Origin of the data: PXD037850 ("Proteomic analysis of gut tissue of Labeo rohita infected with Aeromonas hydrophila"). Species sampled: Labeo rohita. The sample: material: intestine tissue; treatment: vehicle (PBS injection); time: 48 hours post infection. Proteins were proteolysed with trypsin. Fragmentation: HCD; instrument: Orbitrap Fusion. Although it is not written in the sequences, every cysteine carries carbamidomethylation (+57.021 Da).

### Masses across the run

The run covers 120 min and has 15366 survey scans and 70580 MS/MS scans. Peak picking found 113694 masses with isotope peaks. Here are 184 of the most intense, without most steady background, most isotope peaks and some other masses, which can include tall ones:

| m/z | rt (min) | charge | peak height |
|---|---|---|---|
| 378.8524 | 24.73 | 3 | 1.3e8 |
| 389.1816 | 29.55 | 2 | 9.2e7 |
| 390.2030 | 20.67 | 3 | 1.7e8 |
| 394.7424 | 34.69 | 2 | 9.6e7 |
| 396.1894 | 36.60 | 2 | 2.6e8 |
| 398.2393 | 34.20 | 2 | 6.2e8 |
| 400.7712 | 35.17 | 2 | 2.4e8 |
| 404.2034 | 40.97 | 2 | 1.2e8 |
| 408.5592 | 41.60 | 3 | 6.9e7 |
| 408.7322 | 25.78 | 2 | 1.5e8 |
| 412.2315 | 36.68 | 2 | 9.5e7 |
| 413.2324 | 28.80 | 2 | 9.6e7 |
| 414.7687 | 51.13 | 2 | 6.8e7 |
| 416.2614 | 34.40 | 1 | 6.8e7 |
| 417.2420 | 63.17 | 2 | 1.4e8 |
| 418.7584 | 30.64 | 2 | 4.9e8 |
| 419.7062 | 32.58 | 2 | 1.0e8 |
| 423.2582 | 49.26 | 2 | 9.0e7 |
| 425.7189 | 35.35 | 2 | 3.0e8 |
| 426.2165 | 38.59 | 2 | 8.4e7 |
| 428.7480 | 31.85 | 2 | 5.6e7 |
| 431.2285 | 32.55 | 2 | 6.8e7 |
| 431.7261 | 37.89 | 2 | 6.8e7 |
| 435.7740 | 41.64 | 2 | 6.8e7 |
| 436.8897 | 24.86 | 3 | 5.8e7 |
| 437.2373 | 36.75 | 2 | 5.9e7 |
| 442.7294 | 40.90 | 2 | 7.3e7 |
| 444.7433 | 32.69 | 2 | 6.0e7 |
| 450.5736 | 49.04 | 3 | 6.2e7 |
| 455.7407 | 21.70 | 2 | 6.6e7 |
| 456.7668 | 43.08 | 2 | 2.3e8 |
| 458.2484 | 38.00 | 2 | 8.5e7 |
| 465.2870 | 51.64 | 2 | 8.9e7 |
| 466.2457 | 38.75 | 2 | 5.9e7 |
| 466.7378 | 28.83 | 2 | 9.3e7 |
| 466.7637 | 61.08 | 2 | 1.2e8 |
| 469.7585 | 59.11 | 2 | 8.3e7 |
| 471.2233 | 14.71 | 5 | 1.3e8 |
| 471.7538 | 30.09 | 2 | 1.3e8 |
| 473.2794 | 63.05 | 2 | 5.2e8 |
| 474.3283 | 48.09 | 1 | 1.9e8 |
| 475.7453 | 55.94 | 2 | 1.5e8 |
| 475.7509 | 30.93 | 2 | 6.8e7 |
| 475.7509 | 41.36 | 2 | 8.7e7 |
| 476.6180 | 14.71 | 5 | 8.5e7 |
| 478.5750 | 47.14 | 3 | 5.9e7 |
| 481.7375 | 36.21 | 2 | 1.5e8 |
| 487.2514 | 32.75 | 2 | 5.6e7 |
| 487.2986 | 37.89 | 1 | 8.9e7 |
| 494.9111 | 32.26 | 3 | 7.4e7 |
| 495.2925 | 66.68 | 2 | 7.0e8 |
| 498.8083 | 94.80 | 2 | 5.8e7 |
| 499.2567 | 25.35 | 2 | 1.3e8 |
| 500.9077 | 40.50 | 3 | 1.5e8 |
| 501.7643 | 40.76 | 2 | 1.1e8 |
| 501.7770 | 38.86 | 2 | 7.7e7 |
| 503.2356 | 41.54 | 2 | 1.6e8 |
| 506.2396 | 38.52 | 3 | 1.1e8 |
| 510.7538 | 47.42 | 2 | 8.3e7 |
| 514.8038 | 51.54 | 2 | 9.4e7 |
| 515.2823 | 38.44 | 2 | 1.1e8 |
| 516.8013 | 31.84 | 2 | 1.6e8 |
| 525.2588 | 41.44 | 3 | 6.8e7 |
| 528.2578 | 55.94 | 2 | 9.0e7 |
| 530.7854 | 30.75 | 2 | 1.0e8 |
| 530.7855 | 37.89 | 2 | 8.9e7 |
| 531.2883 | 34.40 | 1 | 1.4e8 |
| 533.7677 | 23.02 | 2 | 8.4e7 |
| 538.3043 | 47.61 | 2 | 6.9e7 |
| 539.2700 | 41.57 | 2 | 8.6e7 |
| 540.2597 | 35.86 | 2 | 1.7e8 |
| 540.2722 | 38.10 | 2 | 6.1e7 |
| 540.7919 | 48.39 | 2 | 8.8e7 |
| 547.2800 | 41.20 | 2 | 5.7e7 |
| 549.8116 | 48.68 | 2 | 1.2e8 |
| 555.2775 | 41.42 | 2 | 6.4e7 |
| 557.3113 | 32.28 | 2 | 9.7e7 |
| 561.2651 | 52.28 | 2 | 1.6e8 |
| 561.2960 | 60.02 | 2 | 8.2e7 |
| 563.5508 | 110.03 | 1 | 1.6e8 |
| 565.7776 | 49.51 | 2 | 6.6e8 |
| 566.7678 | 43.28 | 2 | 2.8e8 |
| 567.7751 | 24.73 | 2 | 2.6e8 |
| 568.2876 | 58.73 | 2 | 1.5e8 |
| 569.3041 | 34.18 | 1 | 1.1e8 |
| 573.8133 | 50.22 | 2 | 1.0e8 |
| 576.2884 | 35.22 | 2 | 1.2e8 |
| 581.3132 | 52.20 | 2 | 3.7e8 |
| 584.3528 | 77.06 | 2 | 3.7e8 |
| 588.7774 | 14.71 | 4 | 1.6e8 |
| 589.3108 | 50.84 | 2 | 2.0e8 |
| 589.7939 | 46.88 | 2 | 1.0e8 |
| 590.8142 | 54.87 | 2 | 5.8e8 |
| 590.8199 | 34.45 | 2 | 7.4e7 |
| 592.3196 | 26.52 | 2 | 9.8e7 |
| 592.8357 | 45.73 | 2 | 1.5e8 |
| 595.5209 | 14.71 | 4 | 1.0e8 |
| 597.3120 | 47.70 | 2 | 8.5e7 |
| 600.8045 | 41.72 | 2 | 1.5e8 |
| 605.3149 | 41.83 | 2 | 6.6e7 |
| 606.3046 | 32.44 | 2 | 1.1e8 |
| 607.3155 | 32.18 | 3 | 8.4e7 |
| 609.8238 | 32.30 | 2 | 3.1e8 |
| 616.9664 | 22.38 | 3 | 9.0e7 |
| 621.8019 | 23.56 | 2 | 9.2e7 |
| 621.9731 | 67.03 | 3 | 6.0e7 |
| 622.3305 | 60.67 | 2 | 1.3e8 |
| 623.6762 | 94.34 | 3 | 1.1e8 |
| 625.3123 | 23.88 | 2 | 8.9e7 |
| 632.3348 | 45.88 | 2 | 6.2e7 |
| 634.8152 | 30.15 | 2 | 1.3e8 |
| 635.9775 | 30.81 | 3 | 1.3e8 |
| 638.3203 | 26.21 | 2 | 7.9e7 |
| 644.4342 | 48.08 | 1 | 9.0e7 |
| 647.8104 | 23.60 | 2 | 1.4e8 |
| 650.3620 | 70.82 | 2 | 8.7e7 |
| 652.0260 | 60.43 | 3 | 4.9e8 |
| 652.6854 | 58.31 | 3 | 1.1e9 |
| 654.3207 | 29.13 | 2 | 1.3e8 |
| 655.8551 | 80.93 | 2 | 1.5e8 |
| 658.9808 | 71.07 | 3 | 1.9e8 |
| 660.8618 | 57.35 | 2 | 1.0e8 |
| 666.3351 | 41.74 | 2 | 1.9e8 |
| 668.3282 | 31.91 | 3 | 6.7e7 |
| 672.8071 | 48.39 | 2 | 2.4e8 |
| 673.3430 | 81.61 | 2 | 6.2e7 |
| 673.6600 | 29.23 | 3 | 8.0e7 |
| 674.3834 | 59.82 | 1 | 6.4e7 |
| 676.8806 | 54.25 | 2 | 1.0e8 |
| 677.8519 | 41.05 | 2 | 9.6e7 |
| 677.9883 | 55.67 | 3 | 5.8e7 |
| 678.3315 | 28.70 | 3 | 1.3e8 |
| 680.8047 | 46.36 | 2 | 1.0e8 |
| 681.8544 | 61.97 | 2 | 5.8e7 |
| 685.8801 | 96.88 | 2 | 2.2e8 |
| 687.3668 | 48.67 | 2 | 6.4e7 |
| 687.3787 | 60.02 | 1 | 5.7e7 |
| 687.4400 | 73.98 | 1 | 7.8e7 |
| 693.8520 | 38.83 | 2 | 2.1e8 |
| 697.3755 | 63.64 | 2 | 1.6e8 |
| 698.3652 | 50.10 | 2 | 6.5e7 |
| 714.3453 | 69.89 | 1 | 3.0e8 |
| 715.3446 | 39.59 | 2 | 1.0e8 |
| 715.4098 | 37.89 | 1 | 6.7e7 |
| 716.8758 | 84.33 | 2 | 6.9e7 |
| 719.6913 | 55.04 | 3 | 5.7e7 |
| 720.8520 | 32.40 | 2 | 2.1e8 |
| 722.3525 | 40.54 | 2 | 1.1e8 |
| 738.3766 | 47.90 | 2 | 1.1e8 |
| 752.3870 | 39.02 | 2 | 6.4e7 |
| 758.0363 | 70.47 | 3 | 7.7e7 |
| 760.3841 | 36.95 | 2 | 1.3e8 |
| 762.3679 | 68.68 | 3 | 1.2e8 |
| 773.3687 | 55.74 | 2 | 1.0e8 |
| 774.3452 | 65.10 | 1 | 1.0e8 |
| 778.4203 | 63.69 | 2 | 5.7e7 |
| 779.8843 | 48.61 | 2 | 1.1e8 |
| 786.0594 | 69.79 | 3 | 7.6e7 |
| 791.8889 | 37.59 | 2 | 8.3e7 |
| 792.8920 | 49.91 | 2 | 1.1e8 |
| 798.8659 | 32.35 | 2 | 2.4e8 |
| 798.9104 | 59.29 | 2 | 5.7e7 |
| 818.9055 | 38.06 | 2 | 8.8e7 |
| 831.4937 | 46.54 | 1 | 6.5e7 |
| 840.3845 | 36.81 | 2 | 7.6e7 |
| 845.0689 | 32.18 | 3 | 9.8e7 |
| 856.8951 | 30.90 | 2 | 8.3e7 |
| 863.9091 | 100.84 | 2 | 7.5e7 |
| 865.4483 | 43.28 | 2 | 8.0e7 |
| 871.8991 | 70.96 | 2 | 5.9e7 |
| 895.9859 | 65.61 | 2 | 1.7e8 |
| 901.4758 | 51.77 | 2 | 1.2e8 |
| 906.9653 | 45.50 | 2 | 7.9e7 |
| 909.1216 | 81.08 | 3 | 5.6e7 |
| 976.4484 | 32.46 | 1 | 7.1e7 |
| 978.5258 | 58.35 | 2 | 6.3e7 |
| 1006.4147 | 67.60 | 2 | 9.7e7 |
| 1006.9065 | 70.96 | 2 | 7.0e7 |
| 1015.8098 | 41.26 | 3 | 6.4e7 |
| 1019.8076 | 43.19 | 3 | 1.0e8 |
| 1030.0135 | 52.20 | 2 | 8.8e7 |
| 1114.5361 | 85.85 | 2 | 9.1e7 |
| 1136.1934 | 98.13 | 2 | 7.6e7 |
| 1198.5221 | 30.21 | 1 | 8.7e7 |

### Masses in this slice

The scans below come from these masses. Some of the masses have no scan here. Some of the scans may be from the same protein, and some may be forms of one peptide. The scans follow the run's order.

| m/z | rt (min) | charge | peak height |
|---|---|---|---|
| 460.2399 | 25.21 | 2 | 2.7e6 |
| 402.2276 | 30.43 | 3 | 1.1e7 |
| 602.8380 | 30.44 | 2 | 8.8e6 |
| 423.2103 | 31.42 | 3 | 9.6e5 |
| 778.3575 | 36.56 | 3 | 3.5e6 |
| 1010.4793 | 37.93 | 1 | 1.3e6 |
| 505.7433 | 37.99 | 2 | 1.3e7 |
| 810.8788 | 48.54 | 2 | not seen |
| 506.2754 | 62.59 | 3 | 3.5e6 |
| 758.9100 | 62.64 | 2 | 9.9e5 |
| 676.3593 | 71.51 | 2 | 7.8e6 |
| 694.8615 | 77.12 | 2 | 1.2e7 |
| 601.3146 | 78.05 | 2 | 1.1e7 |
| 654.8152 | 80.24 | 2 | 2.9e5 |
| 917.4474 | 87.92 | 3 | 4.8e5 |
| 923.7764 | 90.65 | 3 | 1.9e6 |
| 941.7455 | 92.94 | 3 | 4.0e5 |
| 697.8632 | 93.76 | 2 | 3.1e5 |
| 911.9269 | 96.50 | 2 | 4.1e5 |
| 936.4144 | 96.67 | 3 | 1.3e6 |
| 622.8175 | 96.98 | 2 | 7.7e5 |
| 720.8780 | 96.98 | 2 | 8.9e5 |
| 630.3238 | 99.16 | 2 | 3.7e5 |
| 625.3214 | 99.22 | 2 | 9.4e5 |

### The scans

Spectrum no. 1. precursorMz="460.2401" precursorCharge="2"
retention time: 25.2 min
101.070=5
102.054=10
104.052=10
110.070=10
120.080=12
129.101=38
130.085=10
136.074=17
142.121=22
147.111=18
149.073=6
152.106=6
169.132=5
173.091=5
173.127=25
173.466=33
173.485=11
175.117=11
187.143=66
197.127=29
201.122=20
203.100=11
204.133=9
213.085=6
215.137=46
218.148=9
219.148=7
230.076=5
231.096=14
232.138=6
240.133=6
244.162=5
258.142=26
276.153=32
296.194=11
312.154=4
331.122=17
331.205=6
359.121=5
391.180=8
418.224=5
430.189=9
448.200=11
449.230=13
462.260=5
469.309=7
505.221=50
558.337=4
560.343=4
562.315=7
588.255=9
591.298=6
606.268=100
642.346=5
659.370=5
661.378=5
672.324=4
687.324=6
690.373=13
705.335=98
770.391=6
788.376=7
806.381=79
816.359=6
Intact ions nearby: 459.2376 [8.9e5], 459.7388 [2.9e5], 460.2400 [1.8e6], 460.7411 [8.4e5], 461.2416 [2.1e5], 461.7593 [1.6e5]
Explained peaks: immonium E = 102.054 | y1-H2O = 129.101 | y1-NH3 = 130.085 | y1 = 147.111 | internal TV-CO = 173.127 | a2 = 187.143 | b2-H2O = 197.127 | internal TV = 201.122 | b2 = 215.137 | internal GGD = 230.076 | y2-H2O = 258.142 | y2 = 276.153 | b3-H2O = 296.194 | internal TGGD = 331.122 | y3 = 391.180 | y4-H2O = 430.189 | y4 = 448.200 | y5 = 505.221 | y6-H2O = 588.255 | y6 = 606.268 | y7-H2O = 687.324 | y7 = 705.335 | y8-H2O = 788.376 | y8 = 806.381
Best hit: ITVTGGDEK - near certain

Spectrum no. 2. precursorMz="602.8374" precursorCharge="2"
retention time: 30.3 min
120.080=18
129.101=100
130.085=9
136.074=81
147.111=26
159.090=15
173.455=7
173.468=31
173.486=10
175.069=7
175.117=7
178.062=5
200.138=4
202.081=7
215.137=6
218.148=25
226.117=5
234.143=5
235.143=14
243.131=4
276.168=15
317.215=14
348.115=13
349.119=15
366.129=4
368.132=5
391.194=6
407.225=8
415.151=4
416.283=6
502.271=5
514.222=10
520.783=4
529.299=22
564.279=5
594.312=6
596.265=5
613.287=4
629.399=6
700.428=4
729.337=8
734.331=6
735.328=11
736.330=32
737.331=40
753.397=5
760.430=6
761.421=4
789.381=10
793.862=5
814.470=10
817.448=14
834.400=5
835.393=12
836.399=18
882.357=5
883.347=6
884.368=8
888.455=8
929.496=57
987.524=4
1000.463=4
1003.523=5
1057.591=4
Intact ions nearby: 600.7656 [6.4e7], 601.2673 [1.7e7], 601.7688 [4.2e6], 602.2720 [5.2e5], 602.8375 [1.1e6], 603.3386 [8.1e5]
Explained peaks: immonium F = 120.080 | y1-H2O = 129.101 | y1-NH3 = 130.085 | y1 = 147.111 | y2-H2O = 200.138 | y2 = 218.148 | b2 = 276.168 | y3 = 317.215 | b3 = 391.194 | internal DNAN = 415.151 | y4 = 416.283 | y10 2+ = 529.299 | y7 = 700.428 | b7 = 789.381 | y8 = 814.470 | b8 = 888.455 | y9 = 929.496 | b9 = 987.524 | y10 = 1057.591
Best hit: FKDNANVVVAK - near certain

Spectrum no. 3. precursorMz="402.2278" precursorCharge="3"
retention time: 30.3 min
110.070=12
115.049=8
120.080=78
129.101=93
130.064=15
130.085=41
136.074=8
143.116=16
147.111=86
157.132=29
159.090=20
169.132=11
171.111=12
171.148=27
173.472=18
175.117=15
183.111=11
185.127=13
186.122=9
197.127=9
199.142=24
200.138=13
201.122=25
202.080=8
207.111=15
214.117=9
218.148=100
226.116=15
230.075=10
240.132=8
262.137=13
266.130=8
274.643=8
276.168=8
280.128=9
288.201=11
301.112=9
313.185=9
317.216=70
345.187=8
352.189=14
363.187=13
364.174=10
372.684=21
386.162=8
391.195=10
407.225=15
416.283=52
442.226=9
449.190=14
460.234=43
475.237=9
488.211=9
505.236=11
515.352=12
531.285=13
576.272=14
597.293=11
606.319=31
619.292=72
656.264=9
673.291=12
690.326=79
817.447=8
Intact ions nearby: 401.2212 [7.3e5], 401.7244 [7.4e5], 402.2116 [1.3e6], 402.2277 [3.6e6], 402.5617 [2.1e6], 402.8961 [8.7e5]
The same neutral mass as scan 2, at another charge and at about the same time. Recurring here: scan 2's b2, b3, y1, y2, y3 and y4.
Explained peaks: immonium F = 120.080 | y1-H2O = 129.101 | y1-NH3 = 130.085 | internal VA-CO = 143.116 | y1 = 147.111 | internal VA = 171.111 | internal VV-CO = 171.148 | internal NV-CO = 186.122 | internal VV = 199.142 | y2-H2O = 200.138 | y2-NH3 = 201.122 | internal DN-CO = 202.080 | internal NV = 214.117 | y2 = 218.148 | internal DN = 230.075 | b2 = 276.168 | b5-NH3 2+ = 280.128 | internal DNA = 301.112 | internal NVV = 313.185 | y3 = 317.216 | b3 = 391.195 | y4 = 416.283 | b4-NH3 = 488.211 | b4 = 505.236 | y5 = 515.352 | b5 = 576.272 | b6-NH3 = 673.291
Best hit: FKDNANVVVAK - near certain

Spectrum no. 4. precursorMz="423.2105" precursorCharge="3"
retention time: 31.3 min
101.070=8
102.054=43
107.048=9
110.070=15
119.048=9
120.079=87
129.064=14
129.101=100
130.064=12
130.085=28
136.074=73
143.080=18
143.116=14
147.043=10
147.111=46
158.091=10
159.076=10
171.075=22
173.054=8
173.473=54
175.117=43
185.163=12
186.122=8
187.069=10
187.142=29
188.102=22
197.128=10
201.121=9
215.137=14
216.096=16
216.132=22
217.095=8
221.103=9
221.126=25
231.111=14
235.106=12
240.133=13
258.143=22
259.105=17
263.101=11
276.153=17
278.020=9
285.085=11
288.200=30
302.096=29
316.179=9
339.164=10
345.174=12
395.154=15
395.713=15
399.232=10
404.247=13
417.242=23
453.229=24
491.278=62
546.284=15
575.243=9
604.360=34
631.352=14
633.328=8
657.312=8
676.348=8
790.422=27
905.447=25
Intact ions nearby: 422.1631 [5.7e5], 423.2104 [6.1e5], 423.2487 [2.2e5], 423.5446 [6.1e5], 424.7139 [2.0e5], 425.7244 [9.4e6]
Explained peaks: immonium E = 102.054 | immonium F = 120.079 | y1-H2O = 129.101 | y1-NH3 = 130.085 | y1 = 147.111 | a2 = 188.102 | b2 = 216.096 | y2-H2O = 258.143 | y2 = 276.153 | internal DGE = 302.096 | internal SKE = 345.174 | y7 2+ = 395.713 | y3 = 404.247 | y8 2+ = 453.229 | y4 = 491.278 | y5 = 604.360 | y7 = 790.422 | y8 = 905.447
Best hit: NTFDGEISKEK - near certain

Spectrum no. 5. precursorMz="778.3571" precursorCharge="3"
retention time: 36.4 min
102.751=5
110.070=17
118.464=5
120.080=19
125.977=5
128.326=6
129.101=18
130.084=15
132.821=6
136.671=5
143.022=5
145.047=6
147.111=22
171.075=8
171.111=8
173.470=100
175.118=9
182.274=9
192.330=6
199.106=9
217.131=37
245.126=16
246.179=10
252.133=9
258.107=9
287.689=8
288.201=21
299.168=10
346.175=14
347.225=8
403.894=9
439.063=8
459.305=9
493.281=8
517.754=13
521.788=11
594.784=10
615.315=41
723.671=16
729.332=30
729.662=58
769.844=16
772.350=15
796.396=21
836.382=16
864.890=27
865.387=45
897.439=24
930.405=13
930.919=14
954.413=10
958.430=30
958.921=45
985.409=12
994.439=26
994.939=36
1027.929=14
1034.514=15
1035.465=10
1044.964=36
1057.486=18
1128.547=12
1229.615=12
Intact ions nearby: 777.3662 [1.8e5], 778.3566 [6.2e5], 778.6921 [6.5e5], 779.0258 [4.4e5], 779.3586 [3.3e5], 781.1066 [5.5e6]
Explained peaks: immonium H = 110.070 | immonium F = 120.080 | y1-H2O = 129.101 | y1-NH3 = 130.084 | y1 = 147.111 | a2 = 217.131 | b2 = 245.126 | y2 = 246.179 | b3 = 346.175 | y3 = 347.225 | y10 2+ = 517.754 | y23 3+ = 729.332 | y23 3+ isotope = 729.662 | p-H2O 3+ = 772.350 | y8 = 796.396 | y17 2+ = 836.382 | y18 2+ = 864.890 | y18 2+ isotope = 865.387 | y9 = 897.439 | y19 2+ = 930.405 | y20 2+ = 958.921 | y21 2+ = 994.439 | y21 2+ isotope = 994.939 | y10 = 1034.514 | y22 2+ = 1044.964
Best hit: FPTAGMGSTSSSTSHTSSSTSTVK - near certain

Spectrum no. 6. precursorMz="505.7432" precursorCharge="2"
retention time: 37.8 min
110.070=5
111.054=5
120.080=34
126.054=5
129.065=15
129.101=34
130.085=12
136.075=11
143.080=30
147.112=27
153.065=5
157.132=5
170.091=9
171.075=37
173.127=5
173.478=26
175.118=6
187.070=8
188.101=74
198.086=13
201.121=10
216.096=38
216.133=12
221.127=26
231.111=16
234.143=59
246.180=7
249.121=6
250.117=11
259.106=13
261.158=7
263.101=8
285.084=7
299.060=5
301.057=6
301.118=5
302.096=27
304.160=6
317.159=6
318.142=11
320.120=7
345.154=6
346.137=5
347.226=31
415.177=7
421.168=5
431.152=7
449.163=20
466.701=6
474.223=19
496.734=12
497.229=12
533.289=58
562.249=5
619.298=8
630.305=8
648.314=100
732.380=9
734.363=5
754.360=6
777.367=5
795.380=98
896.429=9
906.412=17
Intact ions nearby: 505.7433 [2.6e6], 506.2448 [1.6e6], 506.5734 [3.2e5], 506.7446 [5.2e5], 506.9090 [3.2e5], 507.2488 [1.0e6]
Against scan 4, this peptide measures about 257.14 Da lighter. Recurring here: that scan's b2 and y1. Moved by the same mass: that scan's y4 to 234.143 (y2 here), y5 to 347.226 (y3 here), y7 to 533.289 (y5 here), y8 to 648.314 (y6 here).
Explained peaks: immonium F = 120.080 | y1-H2O = 129.101 | y1-NH3 = 130.085 | y1 = 147.112 | internal IS-CO = 173.127 | internal GE = 187.070 | a2 = 188.101 | b2-H2O = 198.086 | internal IS = 201.121 | b2 = 216.096 | y2-H2O = 216.133 | internal TF-CO = 221.127 | internal TF-H2O = 231.111 | y2 = 234.143 | internal TF = 249.121 | internal FD = 263.101 | internal DGE = 302.096 | internal FDG = 320.120 | b3-H2O = 345.154 | b3-NH3 = 346.137 | y3 = 347.226 | internal DGEI = 415.177 | internal TFDG = 421.168 | internal FDGE = 449.163 | p-H2O 2+ = 496.734 | p-NH3 2+ = 497.229 | y5 = 533.289 | y6-H2O = 630.305 | y6 = 648.314 | y7-H2O = 777.367 | y7 = 795.380 | y8 = 896.429
Best hit: NTFDGEISK - near certain

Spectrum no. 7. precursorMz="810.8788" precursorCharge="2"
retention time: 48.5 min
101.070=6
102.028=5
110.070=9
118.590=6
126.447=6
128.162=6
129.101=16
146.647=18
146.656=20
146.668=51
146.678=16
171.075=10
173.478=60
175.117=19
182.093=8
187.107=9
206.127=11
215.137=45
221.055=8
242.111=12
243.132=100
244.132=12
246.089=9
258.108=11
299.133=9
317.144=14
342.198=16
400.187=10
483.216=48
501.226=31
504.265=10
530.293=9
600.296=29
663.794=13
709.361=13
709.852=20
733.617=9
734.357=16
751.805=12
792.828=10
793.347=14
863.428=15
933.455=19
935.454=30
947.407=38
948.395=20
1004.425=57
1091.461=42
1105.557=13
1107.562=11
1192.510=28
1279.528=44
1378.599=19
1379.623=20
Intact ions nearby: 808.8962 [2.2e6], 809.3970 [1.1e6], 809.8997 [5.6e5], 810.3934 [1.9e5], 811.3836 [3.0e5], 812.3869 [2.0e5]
Explained peaks: y1-H2O = 129.101 | a2 = 215.137 | internal SGP = 242.111 | b2 = 243.132 | internal SGPG = 299.133 | b3 = 342.198 | y4 = 504.265 | y6 = 793.347 | y8 = 947.407 | y9 = 1004.425 | y10 = 1091.461 | y11 = 1192.510 | y12 = 1279.528 | y13 = 1378.599
Best hit: IEVSTSGPGCEDLEK - near certain

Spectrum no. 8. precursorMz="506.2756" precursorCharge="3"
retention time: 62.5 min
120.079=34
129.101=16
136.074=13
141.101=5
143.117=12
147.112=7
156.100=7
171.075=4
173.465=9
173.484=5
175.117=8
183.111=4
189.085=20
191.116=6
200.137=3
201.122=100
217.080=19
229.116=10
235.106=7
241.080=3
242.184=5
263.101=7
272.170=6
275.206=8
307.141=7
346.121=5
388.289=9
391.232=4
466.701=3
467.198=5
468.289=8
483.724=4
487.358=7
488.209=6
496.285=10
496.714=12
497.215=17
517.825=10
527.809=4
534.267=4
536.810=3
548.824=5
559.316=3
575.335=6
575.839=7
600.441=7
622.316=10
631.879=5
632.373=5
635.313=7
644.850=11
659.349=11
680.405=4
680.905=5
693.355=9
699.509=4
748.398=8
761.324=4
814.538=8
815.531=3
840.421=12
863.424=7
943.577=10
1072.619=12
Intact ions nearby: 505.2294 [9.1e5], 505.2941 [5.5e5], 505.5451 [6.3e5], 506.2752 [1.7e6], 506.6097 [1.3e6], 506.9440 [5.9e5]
Explained peaks: y1-H2O = 129.101 | y1 = 147.112 | a2 = 201.122 | b2 = 229.116 | y2 = 275.206 | internal SEE = 346.121 | y3 = 388.289 | y4 = 487.358 | y9-H2O 2+ = 527.809 | y9 2+ = 536.810 | y5 = 600.441 | y11 2+ = 644.850 | y6 = 699.509 | y7 = 814.538 | y8 = 943.577 | y9 = 1072.619
Best hit: DISEEEDVLVLKK - near certain

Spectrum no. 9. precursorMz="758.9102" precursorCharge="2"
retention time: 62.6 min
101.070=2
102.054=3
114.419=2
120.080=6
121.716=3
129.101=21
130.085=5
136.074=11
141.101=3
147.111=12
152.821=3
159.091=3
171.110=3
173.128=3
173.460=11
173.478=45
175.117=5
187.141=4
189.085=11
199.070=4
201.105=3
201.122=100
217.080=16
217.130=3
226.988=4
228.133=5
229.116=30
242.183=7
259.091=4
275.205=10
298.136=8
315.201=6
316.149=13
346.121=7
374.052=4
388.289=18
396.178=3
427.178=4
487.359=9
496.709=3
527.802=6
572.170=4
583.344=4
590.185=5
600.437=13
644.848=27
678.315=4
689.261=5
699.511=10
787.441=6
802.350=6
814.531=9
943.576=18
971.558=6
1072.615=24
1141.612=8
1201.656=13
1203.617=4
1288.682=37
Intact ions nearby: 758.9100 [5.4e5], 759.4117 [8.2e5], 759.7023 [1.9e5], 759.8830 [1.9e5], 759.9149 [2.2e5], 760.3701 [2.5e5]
Same neutral mass as scan 8, in a different charge state and at about the same time. Shared peaks include that scan's y3, y4, y5, y6, y7, y8, y9 and y11 2+.
Explained peaks: immonium E = 102.054 | y1-H2O = 129.101 | y1-NH3 = 130.085 | y1 = 147.111 | internal SE-CO = 189.085 | internal SE-H2O = 199.070 | a2 = 201.122 | internal SE = 217.080 | b2 = 229.116 | internal LK = 242.183 | internal EE = 259.091 | y2 = 275.205 | b3-H2O = 298.136 | b3 = 316.149 | internal SEE = 346.121 | y3 = 388.289 | b4-H2O = 427.178 | y4 = 487.359 | y9-H2O 2+ = 527.802 | y5 = 600.437 | y11 2+ = 644.848 | y6 = 699.511 | y7 = 814.531 | y8 = 943.576 | y9 = 1072.615 | y10 = 1201.656 | y11 = 1288.682
Best hit: DISEEEDVLVLKK - near certain

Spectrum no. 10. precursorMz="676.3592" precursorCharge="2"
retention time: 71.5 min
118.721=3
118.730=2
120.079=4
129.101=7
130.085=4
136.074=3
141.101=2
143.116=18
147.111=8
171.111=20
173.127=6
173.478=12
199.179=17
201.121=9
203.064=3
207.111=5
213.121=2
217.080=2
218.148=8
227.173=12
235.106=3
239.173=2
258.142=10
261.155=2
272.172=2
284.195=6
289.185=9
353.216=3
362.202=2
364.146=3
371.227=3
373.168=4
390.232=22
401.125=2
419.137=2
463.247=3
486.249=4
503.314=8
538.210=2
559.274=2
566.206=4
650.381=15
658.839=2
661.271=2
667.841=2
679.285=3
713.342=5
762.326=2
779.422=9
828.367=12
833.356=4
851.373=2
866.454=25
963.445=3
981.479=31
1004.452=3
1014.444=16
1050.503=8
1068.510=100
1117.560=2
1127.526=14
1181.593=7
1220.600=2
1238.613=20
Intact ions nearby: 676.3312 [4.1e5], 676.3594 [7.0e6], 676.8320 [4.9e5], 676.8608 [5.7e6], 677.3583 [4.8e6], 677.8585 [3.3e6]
Explained peaks: immonium F = 120.079 | y1-H2O = 129.101 | y1-NH3 = 130.085 | a2 = 143.116 | y1 = 147.111 | b2 = 171.111 | y2-NH3 = 201.121 | internal SD = 203.064 | internal SE = 217.080 | y2 = 218.148 | internal GIS = 258.142 | internal FL = 261.155 | b3 = 284.195 | y3 = 289.185 | b4-H2O = 353.216 | internal FLT = 362.202 | internal SEF = 364.146 | b4 = 371.227 | internal GISD = 373.168 | y4 = 390.232 | internal SDSE = 419.137 | b5 = 486.249 | y5 = 503.314 | y6 = 650.381 | p-NH3 2+ = 667.841 | y7 = 779.422 | y8 = 866.454 | y9 = 981.479 | y10-H2O = 1050.503 | y10 = 1068.510 | y11 = 1181.593 | y12-H2O = 1220.600 | y12 = 1238.613
Best hit: LGISDSEFLTAAK - near certain

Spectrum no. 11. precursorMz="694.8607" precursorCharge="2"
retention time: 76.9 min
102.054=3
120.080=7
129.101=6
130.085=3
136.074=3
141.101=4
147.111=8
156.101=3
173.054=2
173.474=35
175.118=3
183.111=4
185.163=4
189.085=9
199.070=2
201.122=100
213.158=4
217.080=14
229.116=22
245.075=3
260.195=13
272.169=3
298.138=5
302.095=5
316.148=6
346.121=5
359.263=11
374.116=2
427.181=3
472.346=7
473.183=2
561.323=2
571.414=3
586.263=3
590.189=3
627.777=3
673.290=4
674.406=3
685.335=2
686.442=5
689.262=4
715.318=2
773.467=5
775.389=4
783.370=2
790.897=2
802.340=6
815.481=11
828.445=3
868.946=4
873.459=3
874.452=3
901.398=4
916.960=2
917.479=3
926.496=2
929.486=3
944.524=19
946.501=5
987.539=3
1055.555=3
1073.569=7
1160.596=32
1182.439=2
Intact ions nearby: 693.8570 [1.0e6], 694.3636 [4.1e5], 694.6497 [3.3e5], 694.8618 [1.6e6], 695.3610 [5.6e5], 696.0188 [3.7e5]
Against scan 8, the neutral mass is about 128.10 Da lighter. Shared peaks include scan 8's b2 and y1. Shifted by that mass: that scan's y3 to 260.195 (y2 here), y4 to 359.263 (y3 here), y5 to 472.346 (y4 here), y6 to 571.414 (y5 here), y7 to 686.442 (y6 here).
Explained peaks: immonium E = 102.054 | y1-H2O = 129.101 | y1-NH3 = 130.085 | y1 = 147.111 | internal VL-CO = 185.163 | internal SE-CO = 189.085 | internal SE-H2O = 199.070 | a2 = 201.122 | internal VL = 213.158 | internal SE = 217.080 | b2 = 229.116 | internal ED = 245.075 | y2 = 260.195 | b3-H2O = 298.138 | b3 = 316.148 | internal SEE = 346.121 | y3 = 359.263 | internal EED = 374.116 | b4-H2O = 427.181 | y4 = 472.346 | internal EEDV = 473.183 | y5 = 571.414 | y6 = 686.442 | y7 = 815.481 | y8 = 944.524 | y9-H2O = 1055.555 | y9 = 1073.569 | y10 = 1160.596
Best hit: DISEEEDVLVLK - near certain

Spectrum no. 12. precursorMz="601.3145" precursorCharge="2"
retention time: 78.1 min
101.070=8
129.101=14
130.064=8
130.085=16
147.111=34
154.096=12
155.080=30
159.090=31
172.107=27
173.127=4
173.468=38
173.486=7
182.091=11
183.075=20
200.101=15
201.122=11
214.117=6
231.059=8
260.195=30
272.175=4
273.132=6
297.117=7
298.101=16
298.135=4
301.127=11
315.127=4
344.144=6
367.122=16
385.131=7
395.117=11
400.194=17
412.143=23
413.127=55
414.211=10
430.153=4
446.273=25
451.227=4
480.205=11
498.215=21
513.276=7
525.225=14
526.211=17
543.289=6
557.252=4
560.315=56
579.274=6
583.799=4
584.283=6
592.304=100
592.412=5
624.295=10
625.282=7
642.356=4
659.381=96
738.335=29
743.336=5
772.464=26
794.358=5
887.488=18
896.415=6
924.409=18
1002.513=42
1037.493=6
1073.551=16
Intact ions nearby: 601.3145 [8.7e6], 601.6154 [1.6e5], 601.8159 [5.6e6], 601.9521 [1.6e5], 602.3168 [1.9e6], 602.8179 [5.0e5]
Explained peaks: a1 = 101.070 | y1-H2O = 129.101 | y1-NH3 = 130.085 | y1 = 147.111 | immonium W = 159.090 | a2 = 172.107 | b2-H2O = 182.091 | b2-NH3 = 183.075 | b2 = 200.101 | internal VN = 214.117 | internal DD = 231.059 | y2 = 260.195 | internal NW-CO = 273.132 | b3-H2O = 297.117 | b3-NH3 = 298.101 | internal NW = 301.127 | b3 = 315.127 | internal DDI = 344.144 | internal VNW = 400.194 | b4-H2O = 412.143 | b4-NH3 = 413.127 | internal NWL = 414.211 | b4 = 430.153 | y3 = 446.273 | internal IVNW = 513.276 | b5-H2O = 525.225 | b5-NH3 = 526.211 | y4-NH3 = 543.289 | y4 = 560.315 | p-H2O 2+ = 592.304 | b6-H2O = 624.295 | b6-NH3 = 625.282 | y5-NH3 = 642.356 | y5 = 659.381 | b7-H2O = 738.335 | y6 = 772.464 | y7 = 887.488 | b8-H2O = 924.409 | y8 = 1002.513 | b9-H2O = 1037.493 | y9 = 1073.551
Best hit: QADDIVNWLK - near certain

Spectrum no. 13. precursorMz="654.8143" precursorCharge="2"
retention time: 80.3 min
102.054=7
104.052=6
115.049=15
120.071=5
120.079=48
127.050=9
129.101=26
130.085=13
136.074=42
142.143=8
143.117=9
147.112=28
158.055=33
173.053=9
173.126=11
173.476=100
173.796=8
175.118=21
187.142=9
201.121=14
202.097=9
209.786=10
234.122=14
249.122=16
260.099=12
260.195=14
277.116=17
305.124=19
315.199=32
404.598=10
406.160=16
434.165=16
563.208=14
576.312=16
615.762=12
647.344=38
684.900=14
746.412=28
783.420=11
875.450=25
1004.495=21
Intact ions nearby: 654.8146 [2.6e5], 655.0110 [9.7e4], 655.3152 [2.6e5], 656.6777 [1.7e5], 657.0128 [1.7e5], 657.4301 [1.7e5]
Explained peaks: immonium E = 102.054 | immonium F = 120.079 | y1-H2O = 129.101 | y1-NH3 = 130.085 | y1 = 147.112 | b1 = 158.055 | y2-NH3 = 201.121 | internal FE-CO = 249.122 | internal FE = 277.116 | b2 = 305.124 | y3 = 315.199 | internal FEE = 406.160 | b3 = 434.165 | b4 = 563.208 | y5 = 576.312 | y6 = 647.344 | y7 = 746.412 | y8 = 875.450 | y9 = 1004.495
Best hit: (carb)-NFEEVAFNPAK - very likely

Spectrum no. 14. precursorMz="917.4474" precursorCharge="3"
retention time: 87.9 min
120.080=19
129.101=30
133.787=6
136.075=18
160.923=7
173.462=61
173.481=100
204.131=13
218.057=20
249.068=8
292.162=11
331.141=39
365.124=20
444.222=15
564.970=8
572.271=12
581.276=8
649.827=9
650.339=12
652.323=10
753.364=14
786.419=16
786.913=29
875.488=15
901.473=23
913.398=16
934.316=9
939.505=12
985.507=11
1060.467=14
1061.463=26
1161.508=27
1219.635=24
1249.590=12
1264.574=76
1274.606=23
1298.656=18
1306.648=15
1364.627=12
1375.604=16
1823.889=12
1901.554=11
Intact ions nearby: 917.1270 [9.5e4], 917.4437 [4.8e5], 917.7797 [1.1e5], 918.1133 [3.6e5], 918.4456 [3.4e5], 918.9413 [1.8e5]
Explained peaks: immonium F = 120.080 | y1-H2O = 129.101 | immonium Y = 136.075 | y2 = 204.131 | b2 = 292.162 | y5 = 581.276 | y6 = 652.323 | y7 = 753.364 | y8 = 913.398 | y9 = 1060.467 | y10 = 1161.508 | b11 = 1249.590 | y11 = 1274.606
Best hit: YKPETSEITAENIITFCTAFTEGK - very likely

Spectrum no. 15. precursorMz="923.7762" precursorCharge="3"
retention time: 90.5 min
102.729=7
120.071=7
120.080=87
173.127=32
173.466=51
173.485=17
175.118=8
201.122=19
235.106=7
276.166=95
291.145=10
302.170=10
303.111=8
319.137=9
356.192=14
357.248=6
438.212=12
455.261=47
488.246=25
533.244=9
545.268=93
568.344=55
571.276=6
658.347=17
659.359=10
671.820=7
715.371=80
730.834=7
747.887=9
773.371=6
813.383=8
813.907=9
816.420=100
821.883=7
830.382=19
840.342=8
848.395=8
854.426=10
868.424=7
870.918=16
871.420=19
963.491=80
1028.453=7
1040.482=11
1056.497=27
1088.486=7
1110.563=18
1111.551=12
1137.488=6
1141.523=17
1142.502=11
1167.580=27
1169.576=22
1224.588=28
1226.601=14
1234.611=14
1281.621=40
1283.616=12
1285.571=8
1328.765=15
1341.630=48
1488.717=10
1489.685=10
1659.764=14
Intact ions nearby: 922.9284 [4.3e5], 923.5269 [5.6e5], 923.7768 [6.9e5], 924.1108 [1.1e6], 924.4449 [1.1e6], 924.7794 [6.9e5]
Explained peaks: immonium F = 120.080 | a2 = 173.127 | y1 = 175.118 | b2 = 201.122 | y2 = 276.166 | b3 = 302.170 | internal FGGG = 319.137 | y4 = 488.246 | y5 = 545.268 | y6 = 658.347 | y7 = 715.371 | b16 2+ = 773.371 | y8 = 816.420 | b18 2+ = 830.382 | y17-H2O 2+ = 848.395 | b9 = 854.426 | y9 = 963.491 | b11 = 1056.497 | y10 = 1110.563 | b24 2+ = 1141.523 | y11 = 1167.580 | b12 = 1169.576 | y12 = 1224.588 | b13 = 1226.601 | y13 = 1281.621 | b14 = 1341.630 | b15 = 1488.717 | b18 = 1659.764
Best hit: SITSLGHGTSDLGDFGGGFFTGLGPDTR - near certain

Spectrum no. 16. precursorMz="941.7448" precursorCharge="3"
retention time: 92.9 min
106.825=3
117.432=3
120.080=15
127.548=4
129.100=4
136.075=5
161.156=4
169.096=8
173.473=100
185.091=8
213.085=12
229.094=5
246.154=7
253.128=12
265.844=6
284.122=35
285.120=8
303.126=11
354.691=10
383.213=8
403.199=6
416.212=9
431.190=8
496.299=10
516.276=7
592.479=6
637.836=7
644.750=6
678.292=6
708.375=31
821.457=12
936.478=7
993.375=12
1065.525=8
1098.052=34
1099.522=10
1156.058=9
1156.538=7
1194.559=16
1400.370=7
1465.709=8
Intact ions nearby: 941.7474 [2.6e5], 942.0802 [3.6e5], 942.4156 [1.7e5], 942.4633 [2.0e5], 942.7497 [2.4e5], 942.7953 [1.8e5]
Explained peaks: immonium F = 120.080 | internal PA = 169.096 | a2 = 185.091 | b2 = 213.085 | y2 = 246.154 | b3 = 284.122 | y6 2+ = 354.691 | y3 = 383.213 | b4 = 431.190 | y4 = 496.299 | y6 = 708.375 | y7 = 821.457 | y8 = 936.478 | b10 = 993.375 | y9 = 1065.525 | y10 = 1194.559
Best hit: DPAFGDDFGAFM(ox)AGDVEEDLPDIHAR - near certain

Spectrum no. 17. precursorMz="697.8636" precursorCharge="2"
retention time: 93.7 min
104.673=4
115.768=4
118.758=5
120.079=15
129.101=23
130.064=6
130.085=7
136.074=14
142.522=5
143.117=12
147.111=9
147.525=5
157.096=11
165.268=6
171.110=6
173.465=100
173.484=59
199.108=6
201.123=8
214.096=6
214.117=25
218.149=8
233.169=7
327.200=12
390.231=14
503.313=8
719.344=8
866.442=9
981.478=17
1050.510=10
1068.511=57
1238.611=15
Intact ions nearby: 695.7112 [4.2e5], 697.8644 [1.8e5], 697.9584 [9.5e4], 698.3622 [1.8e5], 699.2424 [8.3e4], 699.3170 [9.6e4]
Against scan 10, this peptide measures about 43.01 Da heavier. Shared peaks include scan 10's y1, y2, y4, y5, y9, y10 and y12. Shifted by that mass: scan 10's b2 to 214.117, b3 to 327.200.
Explained peaks: immonium F = 120.079 | a1 = 129.101 | y1-NH3 = 130.085 | internal GI-CO = 143.117 | y1 = 147.111 | b1 = 157.096 | internal GI = 171.110 | y2-NH3 = 201.123 | b2 = 214.117 | y2 = 218.149 | b3 = 327.200 | y4 = 390.231 | y5 = 503.313 | y9 = 981.478 | y10-H2O = 1050.510 | y10 = 1068.511 | y12 = 1238.611
Best hit: (carb)-LGISDSEFLTAAK - very likely

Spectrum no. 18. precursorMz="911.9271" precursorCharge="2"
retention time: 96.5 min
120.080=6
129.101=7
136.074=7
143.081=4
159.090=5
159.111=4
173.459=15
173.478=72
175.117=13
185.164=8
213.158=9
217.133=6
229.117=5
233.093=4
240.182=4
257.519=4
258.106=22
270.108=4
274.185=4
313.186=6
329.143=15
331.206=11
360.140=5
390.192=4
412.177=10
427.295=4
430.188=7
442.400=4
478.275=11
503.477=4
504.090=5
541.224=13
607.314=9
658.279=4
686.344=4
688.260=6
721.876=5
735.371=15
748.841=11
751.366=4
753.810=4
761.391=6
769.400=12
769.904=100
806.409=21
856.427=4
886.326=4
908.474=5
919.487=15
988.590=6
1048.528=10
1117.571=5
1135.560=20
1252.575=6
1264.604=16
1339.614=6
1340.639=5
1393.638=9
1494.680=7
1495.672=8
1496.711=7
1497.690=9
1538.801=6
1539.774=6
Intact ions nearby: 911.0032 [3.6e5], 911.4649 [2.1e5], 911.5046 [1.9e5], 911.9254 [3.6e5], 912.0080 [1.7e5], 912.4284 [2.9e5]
Explained peaks: immonium F = 120.080 | b1 = 143.081 | y1 = 175.117 | b2 = 258.106 | y2 = 274.185 | internal LAQ = 313.186 | b3 = 329.143 | y3 = 331.206 | b4-H2O = 412.177 | b4 = 430.188 | y4 = 478.275 | b5-H2O = 541.224 | y5 = 607.314 | y6 = 735.371 | y7 = 806.409 | b8-H2O = 886.326 | y8 = 919.487 | y9 = 1048.528 | y10 = 1135.560 | y11 = 1264.604 | y12 = 1393.638 | y13 = 1494.680 | y13 isotope = 1495.672
Best hit: (carb)-VDATEESELAQEFGVR - very likely

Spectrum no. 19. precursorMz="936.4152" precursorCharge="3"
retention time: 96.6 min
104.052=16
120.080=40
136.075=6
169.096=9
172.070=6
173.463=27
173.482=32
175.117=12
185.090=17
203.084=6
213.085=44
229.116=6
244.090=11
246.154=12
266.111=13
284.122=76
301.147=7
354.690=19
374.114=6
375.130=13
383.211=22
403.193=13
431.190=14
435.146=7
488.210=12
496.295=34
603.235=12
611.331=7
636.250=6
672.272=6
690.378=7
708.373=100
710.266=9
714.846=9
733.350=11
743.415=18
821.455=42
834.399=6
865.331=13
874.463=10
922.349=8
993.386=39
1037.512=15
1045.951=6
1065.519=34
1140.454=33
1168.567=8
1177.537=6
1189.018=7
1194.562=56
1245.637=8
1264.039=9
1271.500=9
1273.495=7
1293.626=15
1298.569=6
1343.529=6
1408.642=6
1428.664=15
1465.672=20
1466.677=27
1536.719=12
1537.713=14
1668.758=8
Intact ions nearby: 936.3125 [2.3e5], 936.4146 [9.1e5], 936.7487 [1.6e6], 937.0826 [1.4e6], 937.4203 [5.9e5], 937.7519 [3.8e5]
Compared with scan 16, this peptide measures about 15.99 Da lighter. Recurring here: scan 16's y2, y3, y4, y6, y6 2+, y7, y9 and y10.
Explained peaks: immonium M = 104.052 | immonium F = 120.080 | internal PA = 169.096 | y1 = 175.117 | a2 = 185.090 | internal MA = 203.084 | b2 = 213.085 | internal VE = 229.116 | internal AGD = 244.090 | y2 = 246.154 | b3-H2O = 266.111 | b3 = 284.122 | y6 2+ = 354.690 | internal EED = 374.114 | internal MAGD = 375.130 | y3 = 383.211 | a4 = 403.193 | b4 = 431.190 | internal FGDD = 435.146 | b5 = 488.210 | y4 = 496.295 | b6 = 603.235 | y6 = 708.373 | y13 2+ = 733.350 | y7 = 821.455 | b8 = 865.331 | b9 = 922.349 | b10 = 993.386 | y9 = 1065.519 | b11 = 1140.454 | y10-NH3 = 1177.537 | y22 2+ = 1189.018 | y10 = 1194.562 | b12 = 1271.500 | y11 = 1293.626 | y12 = 1408.642 | y13 = 1465.672 | y13 isotope = 1466.677 | y14 = 1536.719 | y14 isotope = 1537.713
Best hit: DPAFGDDFGAFMAGDVEEDLPDIHAR - very likely

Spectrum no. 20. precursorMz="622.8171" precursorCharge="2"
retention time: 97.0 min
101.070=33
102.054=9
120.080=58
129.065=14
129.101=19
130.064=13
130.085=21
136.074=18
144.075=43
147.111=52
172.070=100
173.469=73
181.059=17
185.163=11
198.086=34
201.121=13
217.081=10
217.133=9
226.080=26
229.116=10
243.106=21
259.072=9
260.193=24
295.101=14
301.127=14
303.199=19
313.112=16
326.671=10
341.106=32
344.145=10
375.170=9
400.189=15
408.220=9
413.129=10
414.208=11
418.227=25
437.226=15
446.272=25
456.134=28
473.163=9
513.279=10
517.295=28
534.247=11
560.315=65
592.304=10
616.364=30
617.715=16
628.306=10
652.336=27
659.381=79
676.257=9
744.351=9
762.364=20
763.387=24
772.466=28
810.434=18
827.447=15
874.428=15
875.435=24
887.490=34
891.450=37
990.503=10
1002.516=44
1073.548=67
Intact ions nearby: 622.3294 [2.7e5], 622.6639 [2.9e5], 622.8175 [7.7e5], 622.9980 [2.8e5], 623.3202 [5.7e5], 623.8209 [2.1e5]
Relative to scan 12, this peptide measures about 43.01 Da heavier. Shared peaks include that scan's y2, y3, y4, y5, y6, y7, y8 and y9. Moved by the same mass: scan 12's b2 to 243.106, b4 to 473.163.
Explained peaks: immonium Q = 101.070 | y1-H2O = 129.101 | y1-NH3 = 130.085 | a1 = 144.075 | y1 = 147.111 | b1 = 172.070 | internal DI-CO = 201.121 | b2-NH3 = 226.080 | internal DI = 229.116 | b2 = 243.106 | y2 = 260.193 | internal NW = 301.127 | b3-NH3 = 341.106 | internal NWL = 414.208 | y3 = 446.272 | b4-NH3 = 456.134 | b4 = 473.163 | internal IVNW = 513.279 | y4 = 560.315 | y5 = 659.381 | y6 = 772.466 | y7 = 887.490 | y8 = 1002.516 | y9 = 1073.548
Best hit: (carb)-QADDIVNWLK - likely

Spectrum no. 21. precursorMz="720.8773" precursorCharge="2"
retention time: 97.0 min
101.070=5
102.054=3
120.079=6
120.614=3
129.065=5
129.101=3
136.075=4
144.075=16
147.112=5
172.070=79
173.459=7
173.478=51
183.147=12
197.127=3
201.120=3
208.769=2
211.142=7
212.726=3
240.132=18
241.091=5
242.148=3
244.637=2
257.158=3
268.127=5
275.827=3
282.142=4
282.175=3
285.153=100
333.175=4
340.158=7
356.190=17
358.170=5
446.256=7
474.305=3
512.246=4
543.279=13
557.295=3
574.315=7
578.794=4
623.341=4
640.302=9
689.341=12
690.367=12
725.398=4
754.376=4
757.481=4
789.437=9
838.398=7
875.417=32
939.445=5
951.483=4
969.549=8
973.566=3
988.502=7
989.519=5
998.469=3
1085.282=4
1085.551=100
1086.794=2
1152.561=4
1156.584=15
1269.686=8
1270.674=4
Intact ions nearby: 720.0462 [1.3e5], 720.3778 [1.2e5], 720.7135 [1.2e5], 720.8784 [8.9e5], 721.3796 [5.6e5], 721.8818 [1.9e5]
Explained peaks: immonium Q = 101.070 | immonium E = 102.054 | y1-H2O = 129.101 | a1 = 144.075 | y1 = 147.112 | b1 = 172.070 | internal PI-CO = 183.147 | internal PI = 211.142 | internal QL = 242.148 | a2 = 257.158 | b2-NH3 = 268.127 | b2 = 285.153 | y3 = 333.175 | b3 = 356.190 | y4 = 446.256 | internal PIWD = 512.246 | y9 2+ = 543.279 | y5-NH3 = 557.295 | y5 = 574.315 | y10 2+ = 578.794 | internal PIWDQ = 640.302 | y6 = 689.341 | y7 = 875.417 | y8 = 988.502 | y9 = 1085.551 | y10 = 1156.584 | y11 = 1269.686
Best hit: (carb)-QLAPIWDQLGEK - very likely

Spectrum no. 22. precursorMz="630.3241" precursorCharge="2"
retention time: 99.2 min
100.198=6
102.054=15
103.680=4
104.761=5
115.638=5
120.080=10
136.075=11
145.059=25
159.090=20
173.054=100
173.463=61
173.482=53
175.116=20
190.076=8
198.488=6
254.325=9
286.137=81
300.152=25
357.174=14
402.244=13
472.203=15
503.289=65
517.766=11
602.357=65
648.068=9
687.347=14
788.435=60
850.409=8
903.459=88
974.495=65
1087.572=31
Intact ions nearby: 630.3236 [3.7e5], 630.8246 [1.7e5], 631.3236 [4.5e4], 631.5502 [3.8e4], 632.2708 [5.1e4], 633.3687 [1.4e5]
Explained peaks: immonium E = 102.054 | a1 = 145.059 | immonium W = 159.090 | b1 = 173.054 | y1 = 175.116 | b2 = 286.137 | internal LAD = 300.152 | b3 = 357.174 | y3 = 402.244 | b4 = 472.203 | y4 = 503.289 | y5 = 602.357 | y6 = 788.435 | y7 = 903.459 | y8 = 974.495 | y9 = 1087.572
Best hit: (carb)-ELADWVTNLR - very likely

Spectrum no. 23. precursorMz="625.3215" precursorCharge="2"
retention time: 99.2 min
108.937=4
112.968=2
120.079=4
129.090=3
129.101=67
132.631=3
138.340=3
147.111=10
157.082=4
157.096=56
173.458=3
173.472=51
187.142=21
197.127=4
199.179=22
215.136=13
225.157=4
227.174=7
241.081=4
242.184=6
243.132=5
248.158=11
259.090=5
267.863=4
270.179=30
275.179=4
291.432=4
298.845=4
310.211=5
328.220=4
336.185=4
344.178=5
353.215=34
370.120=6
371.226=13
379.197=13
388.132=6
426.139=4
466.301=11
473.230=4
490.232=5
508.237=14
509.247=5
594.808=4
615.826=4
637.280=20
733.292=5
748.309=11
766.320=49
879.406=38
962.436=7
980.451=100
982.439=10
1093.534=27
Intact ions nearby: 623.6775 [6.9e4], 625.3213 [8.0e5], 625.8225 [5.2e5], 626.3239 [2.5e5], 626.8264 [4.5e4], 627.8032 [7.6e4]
Explained peaks: a1 = 129.101 | y1 = 147.111 | b1 = 157.096 | internal IT-CO = 187.142 | internal IT-H2O = 197.127 | internal IT = 215.136 | internal EE-H2O = 241.081 | a2 = 242.184 | internal LE = 243.132 | y2 = 248.158 | internal EE = 259.090 | b2 = 270.179 | internal ITL-H2O = 310.211 | internal ITL = 328.220 | internal TLE = 344.178 | b3-H2O = 353.215 | internal EEE-H2O = 370.120 | b3 = 371.226 | y3 = 379.197 | internal EEE = 388.132 | b4-H2O = 466.301 | y4-H2O = 490.232 | y4 = 508.237 | y5 = 637.280 | y6-H2O = 748.309 | y6 = 766.320 | y7 = 879.406 | y8-H2O = 962.436 | y8 = 980.451 | y9 = 1093.534
Best hit: (carb)-LITLEEEMTK - very likely

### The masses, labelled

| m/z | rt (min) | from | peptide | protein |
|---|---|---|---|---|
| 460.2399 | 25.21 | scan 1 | ITVTGGDEK | Fibrinogen alpha chain (A0ABQ8N0W6) |
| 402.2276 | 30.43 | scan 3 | FKDNANVVVAK | protein disulfide-isomerase (A0ABQ8MKT8) |
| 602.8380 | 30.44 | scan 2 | FKDNANVVVAK | protein disulfide-isomerase (A0ABQ8MKT8) |
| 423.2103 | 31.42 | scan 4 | NTFDGEISKEK | protein disulfide-isomerase (A0ABQ8MKT8) |
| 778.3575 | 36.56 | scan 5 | FPTAGMGSTSSSTSHTSSSTSTVK | Fibrinogen alpha chain (A0ABQ8N0W6) |
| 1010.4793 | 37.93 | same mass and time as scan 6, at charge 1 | NTFDGEISK | protein disulfide-isomerase (A0ABQ8MKT8) |
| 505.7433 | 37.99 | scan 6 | NTFDGEISK | protein disulfide-isomerase (A0ABQ8MKT8) |
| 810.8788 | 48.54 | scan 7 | IEVSTSGPGCEDLEK | Fibrinogen alpha chain (A0ABQ8N0W6) |
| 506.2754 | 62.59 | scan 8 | DISEEEDVLVLKK | protein disulfide-isomerase (A0ABQ8MKT8) |
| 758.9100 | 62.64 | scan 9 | DISEEEDVLVLKK | protein disulfide-isomerase (A0ABQ8MKT8) |
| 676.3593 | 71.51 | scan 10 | LGISDSEFLTAAK | Fibrinogen alpha chain (A0ABQ8N0W6) |
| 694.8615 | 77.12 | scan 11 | DISEEEDVLVLK | protein disulfide-isomerase (A0ABQ8MKT8) |
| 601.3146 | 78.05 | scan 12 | QADDIVNWLK | protein disulfide-isomerase (A0ABQ8MKT8) |
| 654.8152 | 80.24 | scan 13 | (carb)-NFEEVAFNPAK | protein disulfide-isomerase (A0ABQ8MKT8) |
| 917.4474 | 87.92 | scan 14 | YKPETSEITAENIITFCTAFTEGK | protein disulfide-isomerase (A0ABQ8MKT8) |
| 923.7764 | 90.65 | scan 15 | SITSLGHGTSDLGDFGGGFFTGLGPDTR | Fibrinogen alpha chain (A0ABQ8N0W6) |
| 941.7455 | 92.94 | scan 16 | DPAFGDDFGAFM(ox)AGDVEEDLPDIHAR | Fibrinogen alpha chain (A0ABQ8N0W6) |
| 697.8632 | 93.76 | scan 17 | (carb)-LGISDSEFLTAAK | Fibrinogen alpha chain (A0ABQ8N0W6) |
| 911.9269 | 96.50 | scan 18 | (carb)-VDATEESELAQEFGVR | protein disulfide-isomerase (A0ABQ8MKT8) |
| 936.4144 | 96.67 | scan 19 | DPAFGDDFGAFMAGDVEEDLPDIHAR | Fibrinogen alpha chain (A0ABQ8N0W6) |
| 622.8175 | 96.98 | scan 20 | (carb)-QADDIVNWLK (uncertain) | protein disulfide-isomerase (A0ABQ8MKT8), if the peptide is right |
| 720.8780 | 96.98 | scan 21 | (carb)-QLAPIWDQLGEK | protein disulfide-isomerase (A0ABQ8MKT8) |
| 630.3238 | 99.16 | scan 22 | (carb)-ELADWVTNLR | Ferritin (A0A498M9Z8) |
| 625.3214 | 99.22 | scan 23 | (carb)-LITLEEEMTK | protein disulfide-isomerase (A0ABQ8MKT8) |

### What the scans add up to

- Scans 1, 5, 7, 10, 15, 16, 17 and 19: 6 peptides of Fibrinogen alpha chain (H4Q32_005523, A0ABQ8N0W6). These scans cover residues 273-296, 317-344, 356-392 and 426-451 of its 898 residues.
- Scans 2, 3, 4, 6, 8, 9, 11, 12, 13, 14, 18, 21 and 23: 11 peptides of protein disulfide-isomerase (H4Q32_012008, A0ABQ8MKT8). These scans cover residues 17-29, 80-95, 119-128, 166-176, 235-268, 294-304 and 320-342 of its 429 residues. Scan 20 may belong here too.